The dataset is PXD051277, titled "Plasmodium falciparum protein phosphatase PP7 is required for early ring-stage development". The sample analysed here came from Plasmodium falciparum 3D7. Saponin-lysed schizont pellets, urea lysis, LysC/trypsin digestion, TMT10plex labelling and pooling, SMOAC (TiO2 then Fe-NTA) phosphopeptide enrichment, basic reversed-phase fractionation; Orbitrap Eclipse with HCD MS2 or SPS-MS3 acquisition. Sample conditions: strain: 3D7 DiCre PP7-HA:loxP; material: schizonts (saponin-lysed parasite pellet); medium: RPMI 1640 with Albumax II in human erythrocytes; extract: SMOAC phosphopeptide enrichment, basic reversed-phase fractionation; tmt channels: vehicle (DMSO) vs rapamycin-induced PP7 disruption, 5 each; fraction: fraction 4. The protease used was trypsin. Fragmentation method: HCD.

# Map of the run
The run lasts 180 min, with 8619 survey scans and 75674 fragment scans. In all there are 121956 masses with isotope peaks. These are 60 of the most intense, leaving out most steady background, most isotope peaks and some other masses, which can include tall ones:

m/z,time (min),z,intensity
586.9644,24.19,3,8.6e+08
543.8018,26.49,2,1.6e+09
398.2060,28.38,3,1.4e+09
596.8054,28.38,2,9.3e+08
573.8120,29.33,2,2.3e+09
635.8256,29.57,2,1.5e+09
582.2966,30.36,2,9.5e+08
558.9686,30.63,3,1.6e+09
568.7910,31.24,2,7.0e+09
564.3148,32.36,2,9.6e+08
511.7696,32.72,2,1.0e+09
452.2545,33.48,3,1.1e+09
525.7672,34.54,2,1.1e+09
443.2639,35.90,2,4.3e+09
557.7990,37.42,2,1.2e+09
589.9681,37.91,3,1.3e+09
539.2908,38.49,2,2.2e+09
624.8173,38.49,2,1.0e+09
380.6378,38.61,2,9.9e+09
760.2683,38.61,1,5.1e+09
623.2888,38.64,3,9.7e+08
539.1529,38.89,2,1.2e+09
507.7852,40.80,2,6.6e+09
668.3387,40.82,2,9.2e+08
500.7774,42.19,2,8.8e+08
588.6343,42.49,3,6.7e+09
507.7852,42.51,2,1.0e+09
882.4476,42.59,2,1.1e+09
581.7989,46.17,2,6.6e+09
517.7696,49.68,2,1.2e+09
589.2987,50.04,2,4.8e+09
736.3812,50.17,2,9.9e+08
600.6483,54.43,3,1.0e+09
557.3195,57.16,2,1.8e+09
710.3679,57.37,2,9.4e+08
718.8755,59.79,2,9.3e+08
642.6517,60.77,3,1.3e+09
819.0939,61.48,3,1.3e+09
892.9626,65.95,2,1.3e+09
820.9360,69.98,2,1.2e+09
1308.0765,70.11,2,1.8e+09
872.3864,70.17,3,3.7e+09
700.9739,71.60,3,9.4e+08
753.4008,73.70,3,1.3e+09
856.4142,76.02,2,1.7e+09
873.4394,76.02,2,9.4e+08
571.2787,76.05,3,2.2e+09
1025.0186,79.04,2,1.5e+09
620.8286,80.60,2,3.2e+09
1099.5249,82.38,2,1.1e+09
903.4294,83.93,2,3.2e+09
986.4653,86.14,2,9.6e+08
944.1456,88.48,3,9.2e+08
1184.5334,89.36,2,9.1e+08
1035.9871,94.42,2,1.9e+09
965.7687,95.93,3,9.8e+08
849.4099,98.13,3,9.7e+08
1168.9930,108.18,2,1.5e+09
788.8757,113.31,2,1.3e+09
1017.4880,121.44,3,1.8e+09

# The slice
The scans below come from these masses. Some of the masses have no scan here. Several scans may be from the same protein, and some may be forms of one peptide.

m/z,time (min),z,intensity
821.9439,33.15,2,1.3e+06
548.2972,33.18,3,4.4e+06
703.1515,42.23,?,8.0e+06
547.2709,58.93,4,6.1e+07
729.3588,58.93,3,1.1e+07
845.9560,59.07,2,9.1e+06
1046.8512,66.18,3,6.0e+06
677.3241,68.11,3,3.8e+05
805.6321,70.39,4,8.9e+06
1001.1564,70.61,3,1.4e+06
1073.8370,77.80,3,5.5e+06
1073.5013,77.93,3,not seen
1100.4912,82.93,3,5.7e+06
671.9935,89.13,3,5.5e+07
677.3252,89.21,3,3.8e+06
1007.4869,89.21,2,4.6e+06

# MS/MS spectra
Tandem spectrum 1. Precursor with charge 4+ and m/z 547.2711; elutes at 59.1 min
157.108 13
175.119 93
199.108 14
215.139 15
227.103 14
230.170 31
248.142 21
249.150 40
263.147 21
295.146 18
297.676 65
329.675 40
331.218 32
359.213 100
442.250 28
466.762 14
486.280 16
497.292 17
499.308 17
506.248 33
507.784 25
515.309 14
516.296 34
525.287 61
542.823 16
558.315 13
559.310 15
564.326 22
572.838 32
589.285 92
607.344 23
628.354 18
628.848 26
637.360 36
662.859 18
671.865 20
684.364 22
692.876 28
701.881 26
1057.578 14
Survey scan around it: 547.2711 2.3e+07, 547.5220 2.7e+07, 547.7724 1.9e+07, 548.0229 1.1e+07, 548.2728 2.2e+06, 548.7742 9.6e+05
First choice: [TMT6plex]-EM[Oxidation]T[Phospho]PEEIVNSRPFRR
Estimated probability: 0.99
Peak annotations:
157.108 13 y1-H2O
175.119 93 y1
199.108 14 PE-CO internal
215.139 15 n/a
227.103 14 PE internal
230.170 31 tag ion
248.142 21 n/a
249.150 40 n/a
263.147 21 n/a
295.146 18 n/a
297.676 65 n/a
329.675 40 n/a
331.218 32 y2
359.213 100 b1
442.250 28 b2-CH4SO
466.762 14 y7++
486.280 16 n/a
497.292 17 n/a
499.308 17 n/a
506.248 33 b2
507.784 25 y8-NH3++
515.309 14 n/a
516.296 34 y8++
525.287 61 n/a
542.823 16 n/a
558.315 13 y4-NH3
559.310 15 n/a
564.326 22 y9-NH3++
572.838 32 y9++
589.285 92 b3-H3PO4
607.344 23 n/a
628.354 18 y10-H2O++
628.848 26 y10-NH3++
637.360 36 y10++
662.859 18 n/a
671.865 20 n/a
684.364 22 n/a
692.876 28 y11-H2O++
701.881 26 y11++
1057.578 14 n/a

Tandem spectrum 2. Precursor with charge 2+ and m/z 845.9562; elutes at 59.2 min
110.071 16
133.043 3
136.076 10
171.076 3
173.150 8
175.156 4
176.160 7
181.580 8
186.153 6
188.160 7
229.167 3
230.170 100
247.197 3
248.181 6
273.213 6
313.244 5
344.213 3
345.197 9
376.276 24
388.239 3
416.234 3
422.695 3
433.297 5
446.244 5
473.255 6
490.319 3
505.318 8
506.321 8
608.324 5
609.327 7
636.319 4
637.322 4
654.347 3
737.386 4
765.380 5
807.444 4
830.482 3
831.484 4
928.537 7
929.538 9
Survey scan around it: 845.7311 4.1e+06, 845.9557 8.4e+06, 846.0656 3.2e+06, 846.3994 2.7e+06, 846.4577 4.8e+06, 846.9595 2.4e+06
First choice: [TMT6plex]-DAGYQPPLDEK[TMT6plex]
Estimated probability: 0.99
Peak annotations:
110.071 16 n/a
133.043 3 n/a
136.076 10 imm(Y)
171.076 3 n/a
173.150 8 n/a
175.156 4 n/a
176.160 7 n/a
181.580 8 n/a
186.153 6 n/a
188.160 7 n/a
229.167 3 n/a
230.170 100 tag ion
247.197 3 n/a
248.181 6 n/a
273.213 6 n/a
313.244 5 n/a
344.213 3 n/a
345.197 9 b1
376.276 24 y1
388.239 3 a2
416.234 3 b2
422.695 3 n/a
433.297 5 n/a
446.244 5 n/a
473.255 6 b3
490.319 3 n/a
505.318 8 y2
506.321 8 n/a
608.324 5 a4
609.327 7 n/a
636.319 4 b4
637.322 4 n/a
654.347 3 n/a
737.386 4 n/a
765.380 5 n/a
807.444 4 n/a
830.482 3 y5
831.484 4 n/a
928.537 7 n/a
929.538 9 n/a

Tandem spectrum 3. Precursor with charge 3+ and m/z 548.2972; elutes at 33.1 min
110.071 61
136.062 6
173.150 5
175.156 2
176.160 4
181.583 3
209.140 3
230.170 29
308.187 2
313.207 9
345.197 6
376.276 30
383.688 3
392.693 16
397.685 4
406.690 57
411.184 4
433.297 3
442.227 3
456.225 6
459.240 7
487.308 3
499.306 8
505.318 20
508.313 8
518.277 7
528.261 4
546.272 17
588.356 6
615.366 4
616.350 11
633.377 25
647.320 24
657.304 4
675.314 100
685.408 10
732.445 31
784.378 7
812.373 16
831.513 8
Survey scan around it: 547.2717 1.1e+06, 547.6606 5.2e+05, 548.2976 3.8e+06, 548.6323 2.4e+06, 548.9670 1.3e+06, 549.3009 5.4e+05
First choice: [TMT6plex]-DNSEHVVQEK[TMT6plex]
Estimated probability: 0.99
Peak annotations:
110.071 61 imm(H)
136.062 6 n/a
173.150 5 n/a
175.156 2 n/a
176.160 4 n/a
181.583 3 n/a
209.140 3 n/a
230.170 29 tag ion
308.187 2 y3-H2O++
313.207 9 n/a
345.197 6 b1
376.276 30 y1
383.688 3 n/a
392.693 16 n/a
397.685 4 b5-H2O++
406.690 57 b5++
411.184 4 n/a
433.297 3 n/a
442.227 3 n/a
456.225 6 b6++
459.240 7 b2
487.308 3 y2-H2O
499.306 8 n/a
505.318 20 y2
508.313 8 n/a
518.277 7 a3
528.261 4 b3-H2O
546.272 17 b3
588.356 6 n/a
615.366 4 y3-H2O
616.350 11 y3-NH3
633.377 25 y3
647.320 24 a4
657.304 4 b4-H2O
675.314 100 b4
685.408 10 n/a
732.445 31 y4
784.378 7 a5
812.373 16 b5
831.513 8 y5

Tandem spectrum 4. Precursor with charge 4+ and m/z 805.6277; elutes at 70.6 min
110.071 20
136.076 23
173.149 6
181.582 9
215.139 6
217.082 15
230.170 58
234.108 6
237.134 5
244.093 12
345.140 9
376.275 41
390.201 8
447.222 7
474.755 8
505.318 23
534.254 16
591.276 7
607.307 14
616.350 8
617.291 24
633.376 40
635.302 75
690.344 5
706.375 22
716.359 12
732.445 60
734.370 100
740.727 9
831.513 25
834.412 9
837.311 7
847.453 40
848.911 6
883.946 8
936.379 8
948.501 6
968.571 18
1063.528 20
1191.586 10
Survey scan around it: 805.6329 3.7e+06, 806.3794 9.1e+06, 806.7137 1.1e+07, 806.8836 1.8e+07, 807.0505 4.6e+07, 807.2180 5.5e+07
First choice: [TMT6plex]-C[Carbamidomethyl]GSTVITDQYVS[Phospho]GQDNSEHVVQEK[TMT6plex] picked at isotope +1
Estimated probability: 0.35
Alternatives: [TMT6plex]-C[Carbamidomethyl]GSTVITDQYVSGQDNS[Phospho]EHVVQEK[TMT6plex] picked at isotope +1 (prob. 0.25); [TMT6plex]-C[Carbamidomethyl]GSTVITDQYVS[Phospho]GQDN[Deamidated]SEHVVQEK[TMT6plex] (prob. 0.15); [TMT6plex]-C[Carbamidomethyl]GSTVITDQ[Deamidated]YVS[Phospho]GQDNSEHVVQEK[TMT6plex] (prob. 0.05)
Peak annotations, taking the likeliest candidate:
110.071 20 imm(H)
136.076 23 imm(Y)
173.149 6 n/a
181.582 9 n/a
215.139 6 IT internal
217.082 15 TD internal
230.170 58 tag ion
234.108 6 n/a
237.134 5 HV internal
244.093 12 DQ internal
345.140 9 TDQ internal
376.275 41 y1
390.201 8 b1
447.222 7 b2
474.755 8 n/a
505.318 23 y2
534.254 16 b3
591.276 7 n/a
607.307 14 a4
616.350 8 y3-NH3
617.291 24 b4-H2O
633.376 40 y3
635.302 75 b4
690.344 5 n/a
706.375 22 a5
716.359 12 b5-H2O
732.445 60 y4
734.370 100 b5
740.727 9 n/a
831.513 25 y5
834.412 9 y13-H3PO4++
837.311 7 n/a
847.453 40 b6
848.911 6 n/a
883.946 8 y14-H3PO4++
936.379 8 n/a
948.501 6 b7
968.571 18 y6
1063.528 20 b8
1191.586 10 b9

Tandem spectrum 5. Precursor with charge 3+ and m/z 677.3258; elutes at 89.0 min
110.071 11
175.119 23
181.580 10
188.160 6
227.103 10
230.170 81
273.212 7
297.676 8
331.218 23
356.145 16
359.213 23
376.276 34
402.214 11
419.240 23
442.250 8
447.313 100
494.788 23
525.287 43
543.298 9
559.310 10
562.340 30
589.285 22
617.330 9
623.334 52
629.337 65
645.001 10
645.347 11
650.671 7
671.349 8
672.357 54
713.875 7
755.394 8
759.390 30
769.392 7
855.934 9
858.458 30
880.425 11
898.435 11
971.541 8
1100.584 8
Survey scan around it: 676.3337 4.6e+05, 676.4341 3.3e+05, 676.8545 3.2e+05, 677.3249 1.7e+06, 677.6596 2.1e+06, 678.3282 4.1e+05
Compared with scan 1, this peptide measures about 156.10 Da lighter. Recurring here: scan 1's b1 and y1. Moved by the same mass, divided by the ion's charge: that scan's y9++ to 494.788 (y8++ here), y10++ to 559.310 (y9++ here).
First choice: [TMT6plex]-EM[Oxidation]T[Phospho]PEEIVNSRPFR
Estimated probability: 0.99
Peak annotations:
110.071 11 n/a
175.119 23 y1
181.580 10 n/a
188.160 6 n/a
227.103 10 n/a
230.170 81 tag ion
273.212 7 n/a
297.676 8 n/a
331.218 23 a1
356.145 16 PEE internal
359.213 23 b1
376.276 34 n/a
402.214 11 y3-NH3
419.240 23 y3
442.250 8 b2-CH4SO
447.313 100 n/a
494.788 23 y8++
525.287 43 n/a
543.298 9 n/a
559.310 10 y9++
562.340 30 n/a
589.285 22 b3-H3PO4
617.330 9 n/a
623.334 52 n/a
629.337 65 n/a
645.001 10 n/a
645.347 11 y5-NH3
650.671 7 n/a
671.349 8 n/a
672.357 54 y11++
713.875 7 y12-H3PO4++
755.394 8 n/a
759.390 30 y6-NH3
769.392 7 n/a
855.934 9 n/a
858.458 30 y7-NH3
880.425 11 n/a
898.435 11 n/a
971.541 8 y8-NH3
1100.584 8 y9-NH3

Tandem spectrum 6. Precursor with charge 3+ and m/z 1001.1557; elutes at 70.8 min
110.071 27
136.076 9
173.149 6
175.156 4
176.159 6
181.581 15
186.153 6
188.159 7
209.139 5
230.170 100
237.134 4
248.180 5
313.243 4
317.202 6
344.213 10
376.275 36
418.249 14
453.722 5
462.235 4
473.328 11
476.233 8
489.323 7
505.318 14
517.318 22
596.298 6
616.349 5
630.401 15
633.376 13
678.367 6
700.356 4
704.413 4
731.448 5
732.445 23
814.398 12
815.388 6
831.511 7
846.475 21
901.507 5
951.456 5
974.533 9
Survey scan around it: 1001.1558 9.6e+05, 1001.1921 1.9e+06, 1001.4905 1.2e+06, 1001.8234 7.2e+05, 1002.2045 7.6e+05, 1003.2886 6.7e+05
First choice: [TMT6plex]-STVITDQYVSGQDNS[Phospho]EHVVQEK[TMT6plex]
Estimated probability: 0.40
Alternatives: [TMT6plex]-STVITDQYVS[Phospho]GQDNSEHVVQEK[TMT6plex] (prob. 0.35); [TMT6plex]-STVITDQY[Phospho]VSGQDNSEHVVQEK[TMT6plex] (prob. 0.20)
Same sequence; the site is what is uncertain.
Peak annotations, taking the likeliest candidate:
110.071 27 imm(H)
136.076 9 imm(Y)
173.149 6 n/a
175.156 4 n/a
176.159 6 n/a
181.581 15 n/a
186.153 6 n/a
188.159 7 n/a
209.139 5 HV-CO internal
230.170 100 tag ion
237.134 4 HV internal
248.180 5 n/a
313.243 4 n/a
317.202 6 b1
344.213 10 n/a
376.275 36 y1
418.249 14 b2
453.722 5 n/a
462.235 4 n/a
473.328 11 n/a
476.233 8 n/a
489.323 7 a3
505.318 14 y2
517.318 22 b3
596.298 6 n/a
616.349 5 y3-NH3
630.401 15 b4
633.376 13 y3
678.367 6 n/a
700.356 4 n/a
704.413 4 n/a
731.448 5 b5
732.445 23 y4
814.398 12 n/a
815.388 6 n/a
831.511 7 y5
846.475 21 b6
901.507 5 n/a
951.456 5 n/a
974.533 9 b7

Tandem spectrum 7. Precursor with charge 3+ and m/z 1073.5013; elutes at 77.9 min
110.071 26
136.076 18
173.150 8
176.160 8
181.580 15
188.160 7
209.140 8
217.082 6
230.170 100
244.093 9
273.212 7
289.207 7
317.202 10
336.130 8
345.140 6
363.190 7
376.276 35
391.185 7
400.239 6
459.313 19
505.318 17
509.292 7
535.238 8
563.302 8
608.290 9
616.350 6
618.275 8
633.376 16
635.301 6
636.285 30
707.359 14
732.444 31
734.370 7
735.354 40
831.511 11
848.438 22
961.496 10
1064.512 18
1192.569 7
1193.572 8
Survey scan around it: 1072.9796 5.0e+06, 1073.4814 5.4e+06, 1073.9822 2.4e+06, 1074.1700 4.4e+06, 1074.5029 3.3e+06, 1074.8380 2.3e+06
Against scan 3, the neutral mass is about 1575.61 Da heavier. The peaks in common include scan 3's y1, y2, y3, y4 and y5.
First choice: [TMT6plex]-C[Carbamidomethyl]GSTVIT[Phospho]DQYVSGQDNSEHVVQEK[TMT6plex]
Estimated probability: 0.65
Alternatives: [TMT6plex]-C[Carbamidomethyl]GSTVITDQYVS[Phospho]GQDNSEHVVQEK[TMT6plex] (prob. 0.10); [TMT6plex]-C[Carbamidomethyl]GSTVITDQYVSGQDNS[Phospho]EHVVQEK[TMT6plex] (prob. 0.10); [TMT6plex]-C[Carbamidomethyl]GSTVITDQY[Phospho]VSGQDNSEHVVQEK[TMT6plex] (prob. 0.05)
Same sequence; the site is what is uncertain.
Peak annotations, taking the likeliest candidate:
110.071 26 imm(H)
136.076 18 imm(Y)
173.150 8 n/a
176.160 8 n/a
181.580 15 n/a
188.160 7 n/a
209.140 8 n/a
217.082 6 n/a
230.170 100 tag ion
244.093 9 n/a
273.212 7 n/a
289.207 7 n/a
317.202 10 n/a
336.130 8 n/a
345.140 6 n/a
363.190 7 n/a
376.276 35 y1
391.185 7 n/a
400.239 6 n/a
459.313 19 n/a
505.318 17 y2
509.292 7 n/a
535.238 8 n/a
563.302 8 n/a
608.290 9 n/a
616.350 6 y3-NH3
618.275 8 n/a
633.376 16 y3
635.301 6 b4
636.285 30 n/a
707.359 14 y10++
732.444 31 y4
734.370 7 b5
735.354 40 n/a
831.511 11 y5
848.438 22 n/a
961.496 10 n/a
1064.512 18 n/a
1192.569 7 n/a
1193.572 8 n/a

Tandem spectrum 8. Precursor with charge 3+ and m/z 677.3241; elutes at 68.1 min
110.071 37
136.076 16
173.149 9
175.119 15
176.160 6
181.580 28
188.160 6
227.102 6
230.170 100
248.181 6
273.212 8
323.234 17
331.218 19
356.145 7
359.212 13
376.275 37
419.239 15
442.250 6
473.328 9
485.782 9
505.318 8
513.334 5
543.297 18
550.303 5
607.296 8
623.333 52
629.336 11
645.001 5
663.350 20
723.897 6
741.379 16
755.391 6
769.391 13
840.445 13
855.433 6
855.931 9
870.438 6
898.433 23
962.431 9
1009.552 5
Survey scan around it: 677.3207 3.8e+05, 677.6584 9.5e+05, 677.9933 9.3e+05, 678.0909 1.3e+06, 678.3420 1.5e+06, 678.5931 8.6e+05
The same precursor as scan 5, but 21 min earlier. A modification may sit on another residue here, which would move the fragments between the two sites. Recurring here: that scan's b1, y1 and y3.
First choice: [TMT6plex]-EM[Oxidation]TPEEIVNS[Phospho]RPFR
Estimated probability: 0.90
Peak annotations:
110.071 37 n/a
136.076 16 n/a
173.149 9 n/a
175.119 15 y1
176.160 6 n/a
181.580 28 n/a
188.160 6 n/a
227.102 6 n/a
230.170 100 tag ion
248.181 6 n/a
273.212 8 n/a
323.234 17 n/a
331.218 19 a1
356.145 7 n/a
359.212 13 b1
376.275 37 n/a
419.239 15 y3
442.250 6 b2-CH4SO
473.328 9 n/a
485.782 9 y8-H3PO4++
505.318 8 n/a
513.334 5 n/a
543.297 18 b3-CH4SO
550.303 5 y9-H3PO4++
607.296 8 b3
623.333 52 n/a
629.336 11 n/a
645.001 5 n/a
663.350 20 y11-H3PO4++
723.897 6 n/a
741.379 16 n/a
755.391 6 n/a
769.391 13 b5-CH4SO
840.445 13 n/a
855.433 6 n/a
855.931 9 n/a
870.438 6 n/a
898.433 23 b6-CH4SO
962.431 9 b6
1009.552 5 n/a

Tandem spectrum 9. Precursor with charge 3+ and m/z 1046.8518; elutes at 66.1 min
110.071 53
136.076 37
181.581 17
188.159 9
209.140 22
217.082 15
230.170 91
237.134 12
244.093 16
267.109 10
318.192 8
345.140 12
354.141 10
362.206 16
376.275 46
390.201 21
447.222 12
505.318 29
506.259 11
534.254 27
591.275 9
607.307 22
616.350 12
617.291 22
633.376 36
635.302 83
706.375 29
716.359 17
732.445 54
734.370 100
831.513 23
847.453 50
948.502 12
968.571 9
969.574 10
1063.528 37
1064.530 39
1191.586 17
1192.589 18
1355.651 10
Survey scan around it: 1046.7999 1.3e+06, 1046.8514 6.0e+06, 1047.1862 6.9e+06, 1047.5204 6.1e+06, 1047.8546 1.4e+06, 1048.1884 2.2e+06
Against scan 3, this peptide measures about 1495.66 Da heavier. Shared peaks include scan 3's y1, y2, y3, y4 and y5.
First choice: [TMT6plex]-C[Carbamidomethyl]GSTVITDQYVSGQDNSEHVVQEK[TMT6plex]
Estimated probability: 0.99
Peak annotations:
110.071 53 imm(H)
136.076 37 imm(Y)
181.581 17 n/a
188.159 9 n/a
209.140 22 HV-CO internal
217.082 15 TD internal
230.170 91 tag ion
237.134 12 HV internal
244.093 16 DQ internal
267.109 10 EH internal
318.192 8 n/a
345.140 12 TDQ internal
354.141 10 SEH internal
362.206 16 a1
376.275 46 y1
390.201 21 b1
447.222 12 b2
505.318 29 y2
506.259 11 a3
534.254 27 b3
591.275 9 n/a
607.307 22 a4
616.350 12 y3-NH3
617.291 22 b4-H2O
633.376 36 y3
635.302 83 b4
706.375 29 a5
716.359 17 b5-H2O
732.445 54 y4
734.370 100 b5
831.513 23 y5
847.453 50 b6
948.502 12 b7
968.571 9 y6
969.574 10 y6 13C
1063.528 37 b8
1064.530 39 b8 13C
1191.586 17 b9
1192.589 18 b9 13C
1355.651 10 n/a

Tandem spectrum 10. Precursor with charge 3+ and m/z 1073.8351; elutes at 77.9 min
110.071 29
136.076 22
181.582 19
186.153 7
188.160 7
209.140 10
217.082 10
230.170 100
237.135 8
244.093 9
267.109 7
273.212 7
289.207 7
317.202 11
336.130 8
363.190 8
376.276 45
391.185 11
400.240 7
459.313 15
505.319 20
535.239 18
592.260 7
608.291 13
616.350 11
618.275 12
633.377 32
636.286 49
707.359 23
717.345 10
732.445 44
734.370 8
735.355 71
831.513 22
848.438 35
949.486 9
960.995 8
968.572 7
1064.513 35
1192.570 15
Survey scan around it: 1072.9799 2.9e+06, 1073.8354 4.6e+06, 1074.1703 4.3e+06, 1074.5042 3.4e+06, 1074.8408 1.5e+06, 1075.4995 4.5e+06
First choice: [TMT6plex]-C[Carbamidomethyl]GSTVIT[Phospho]DQYVSGQDN[Deamidated]SEHVVQEK[TMT6plex]
Estimated probability: 0.30
Alternatives: [TMT6plex]-C[Carbamidomethyl]GSTVIT[Phospho]DQYVSGQ[Deamidated]DNSEHVVQEK[TMT6plex] (prob. 0.30); [TMT6plex]-C[Carbamidomethyl]GSTVIT[Phospho]DQ[Deamidated]YVSGQDNSEHVVQEK[TMT6plex] (prob. 0.15); [TMT6plex]-C[Carbamidomethyl]GSTVIT[Phospho]DQYVSGQDNSEHVVQEK[TMT6plex] picked at isotope +1 (prob. 0.05)
The extra dalton could be deamidation or an isotope peak.
Peak annotations, taking the likeliest candidate:
110.071 29 imm(H)
136.076 22 imm(Y)
181.582 19 n/a
186.153 7 n/a
188.160 7 n/a
209.140 10 n/a
217.082 10 n/a
230.170 100 tag ion
237.135 8 n/a
244.093 9 n/a
267.109 7 n/a
273.212 7 n/a
289.207 7 n/a
317.202 11 n/a
336.130 8 n/a
363.190 8 n/a
376.276 45 y1
391.185 11 n/a
400.240 7 n/a
459.313 15 n/a
505.319 20 y2
535.239 18 n/a
592.260 7 n/a
608.291 13 n/a
616.350 11 y3-NH3
618.275 12 n/a
633.377 32 y3
636.286 49 n/a
707.359 23 n/a
717.345 10 n/a
732.445 44 y4
734.370 8 b5
735.355 71 n/a
831.513 22 y5
848.438 35 n/a
949.486 9 n/a
960.995 8 n/a
968.572 7 y6
1064.513 35 n/a
1192.570 15 n/a

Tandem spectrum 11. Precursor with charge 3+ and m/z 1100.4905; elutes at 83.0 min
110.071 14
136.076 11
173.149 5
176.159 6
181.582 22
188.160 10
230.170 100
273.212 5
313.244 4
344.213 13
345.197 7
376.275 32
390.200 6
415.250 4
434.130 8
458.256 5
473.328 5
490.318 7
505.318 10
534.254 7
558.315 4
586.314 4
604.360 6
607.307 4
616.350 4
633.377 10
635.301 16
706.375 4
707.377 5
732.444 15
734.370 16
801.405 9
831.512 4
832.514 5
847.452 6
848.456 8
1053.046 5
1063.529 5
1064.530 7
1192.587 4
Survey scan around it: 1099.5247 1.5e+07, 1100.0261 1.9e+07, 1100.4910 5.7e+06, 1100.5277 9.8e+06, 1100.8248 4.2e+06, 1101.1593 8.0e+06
First choice: [TMT6plex]-C[Carbamidomethyl]GSTVITDQYVS[Phospho]GQDN[Deamidated]S[Phospho]EHVVQEK[TMT6plex]
Estimated probability: 0.40
Alternatives: [TMT6plex]-C[Carbamidomethyl]GSTVITDQ[Deamidated]YVS[Phospho]GQDNS[Phospho]EHVVQEK[TMT6plex] (prob. 0.20); [TMT6plex]-C[Carbamidomethyl]GSTVITDQYVS[Phospho]GQ[Deamidated]DNS[Phospho]EHVVQEK[TMT6plex] (prob. 0.15); [TMT6plex]-C[Carbamidomethyl]GSTVITDQYVS[Phospho]GQDNS[Phospho]EHVVQEK[TMT6plex] picked at isotope +1 (prob. 0.05)
The extra dalton could be deamidation or an isotope peak.
Peak annotations, taking the likeliest candidate:
110.071 14 imm(H)
136.076 11 imm(Y)
173.149 5 n/a
176.159 6 n/a
181.582 22 n/a
188.160 10 n/a
230.170 100 tag ion
273.212 5 n/a
313.244 4 n/a
344.213 13 n/a
345.197 7 n/a
376.275 32 y1
390.200 6 b1
415.250 4 n/a
434.130 8 n/a
458.256 5 n/a
473.328 5 n/a
490.318 7 n/a
505.318 10 y2
534.254 7 b3
558.315 4 n/a
586.314 4 n/a
604.360 6 n/a
607.307 4 a4
616.350 4 y3-NH3
633.377 10 y3
635.301 16 b4
706.375 4 a5
707.377 5 n/a
732.444 15 y4
734.370 16 b5
801.405 9 n/a
831.512 4 y5
832.514 5 n/a
847.452 6 b6
848.456 8 n/a
1053.046 5 n/a
1063.529 5 b8
1064.530 7 n/a
1192.587 4 n/a

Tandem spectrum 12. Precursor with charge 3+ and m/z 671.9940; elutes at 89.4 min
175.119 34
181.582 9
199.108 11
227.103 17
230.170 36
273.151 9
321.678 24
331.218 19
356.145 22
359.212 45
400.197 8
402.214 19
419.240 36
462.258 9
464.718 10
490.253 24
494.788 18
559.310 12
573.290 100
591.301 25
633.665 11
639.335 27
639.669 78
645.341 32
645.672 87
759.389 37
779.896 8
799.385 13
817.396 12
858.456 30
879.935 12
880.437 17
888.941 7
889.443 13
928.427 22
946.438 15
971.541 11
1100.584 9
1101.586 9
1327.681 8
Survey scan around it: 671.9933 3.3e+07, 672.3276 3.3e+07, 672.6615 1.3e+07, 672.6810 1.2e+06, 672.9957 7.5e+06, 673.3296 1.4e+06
Against scan 8, this peptide measures about 15.99 Da lighter. Recurring here: that scan's b1, y1 and y3.
First choice: [TMT6plex]-EMT[Phospho]PEEIVNSRPFR
Estimated probability: 0.99
Peak annotations:
175.119 34 y1
181.582 9 n/a
199.108 11 PE-CO internal
227.103 17 PE internal
230.170 36 tag ion
273.151 9 n/a
321.678 24 n/a
331.218 19 a1
356.145 22 PEE internal
359.212 45 b1
400.197 8 n/a
402.214 19 y3-NH3
419.240 36 y3
462.258 9 a2
464.718 10 n/a
490.253 24 b2
494.788 18 y8++
559.310 12 y9++
573.290 100 b3-H3PO4
591.301 25 n/a
633.665 11 n/a
639.335 27 precursor-H3PO4+++
639.669 78 n/a
645.341 32 y5-NH3
645.672 87 n/a
759.389 37 y6-NH3
779.896 8 n/a
799.385 13 b5-H3PO4
817.396 12 n/a
858.456 30 y7-NH3
879.935 12 n/a
880.437 17 n/a
888.941 7 n/a
889.443 13 n/a
928.427 22 b6-H3PO4
946.438 15 n/a
971.541 11 y8-NH3
1100.584 9 y9-NH3
1101.586 9 y9-NH3 13C
1327.681 8 n/a

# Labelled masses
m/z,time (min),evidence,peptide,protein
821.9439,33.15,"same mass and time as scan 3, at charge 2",[TMT6plex]-DNSEHVVQEK[TMT6plex],ALBA1
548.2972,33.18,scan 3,[TMT6plex]-DNSEHVVQEK[TMT6plex],ALBA1
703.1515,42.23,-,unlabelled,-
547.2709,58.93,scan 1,[TMT6plex]-EM[Oxidation]T[Phospho]PEEIVNSRPFRR,ALBA1
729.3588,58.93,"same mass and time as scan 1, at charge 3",[TMT6plex]-EM[Oxidation]T[Phospho]PEEIVNSRPFRR,ALBA1
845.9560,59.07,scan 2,[TMT6plex]-DAGYQPPLDEK[TMT6plex],ALBA1
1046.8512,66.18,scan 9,[TMT6plex]-C[Carbamidomethyl]GSTVITDQYVSGQDNSEHVVQEK[TMT6plex],ALBA1
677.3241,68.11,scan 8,[TMT6plex]-EM[Oxidation]TPEEIVNS[Phospho]RPFR,ALBA1
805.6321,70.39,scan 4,[TMT6plex]-C[Carbamidomethyl]GSTVITDQYVS[Phospho]GQDNSEHVVQEK[TMT6plex] picked at isotope +1 (modification uncertain),ALBA1
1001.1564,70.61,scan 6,[TMT6plex]-STVITDQYVSGQDNS[Phospho]EHVVQEK[TMT6plex] (site uncertain),ALBA1
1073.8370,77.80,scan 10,[TMT6plex]-C[Carbamidomethyl]GSTVIT[Phospho]DQYVSGQDN[Deamidated]SEHVVQEK[TMT6plex] (uncertain),ALBA1
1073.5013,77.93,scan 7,[TMT6plex]-C[Carbamidomethyl]GSTVIT[Phospho]DQYVSGQDNSEHVVQEK[TMT6plex] (site uncertain),ALBA1
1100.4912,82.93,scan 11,[TMT6plex]-C[Carbamidomethyl]GSTVITDQYVS[Phospho]GQDN[Deamidated]S[Phospho]EHVVQEK[TMT6plex] (only a guess),"ALBA1, if the peptide is right"
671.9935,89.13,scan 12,[TMT6plex]-EMT[Phospho]PEEIVNSRPFR,ALBA1
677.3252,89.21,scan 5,[TMT6plex]-EM[Oxidation]T[Phospho]PEEIVNSRPFR,ALBA1
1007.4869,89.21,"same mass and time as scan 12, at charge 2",[TMT6plex]-EMT[Phospho]PEEIVNSRPFR,ALBA1

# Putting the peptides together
- Scans 1, 2, 3, 4, 5, 6, 7, 8, 9, 10 and 12: 6 peptides of DNA/RNA-binding protein ALBA1 (ALBA1, Q8IAX8). These scans cover residues 72-95, 113-123 and 127-141 of its 248 residues. Scan 11 may belong here too.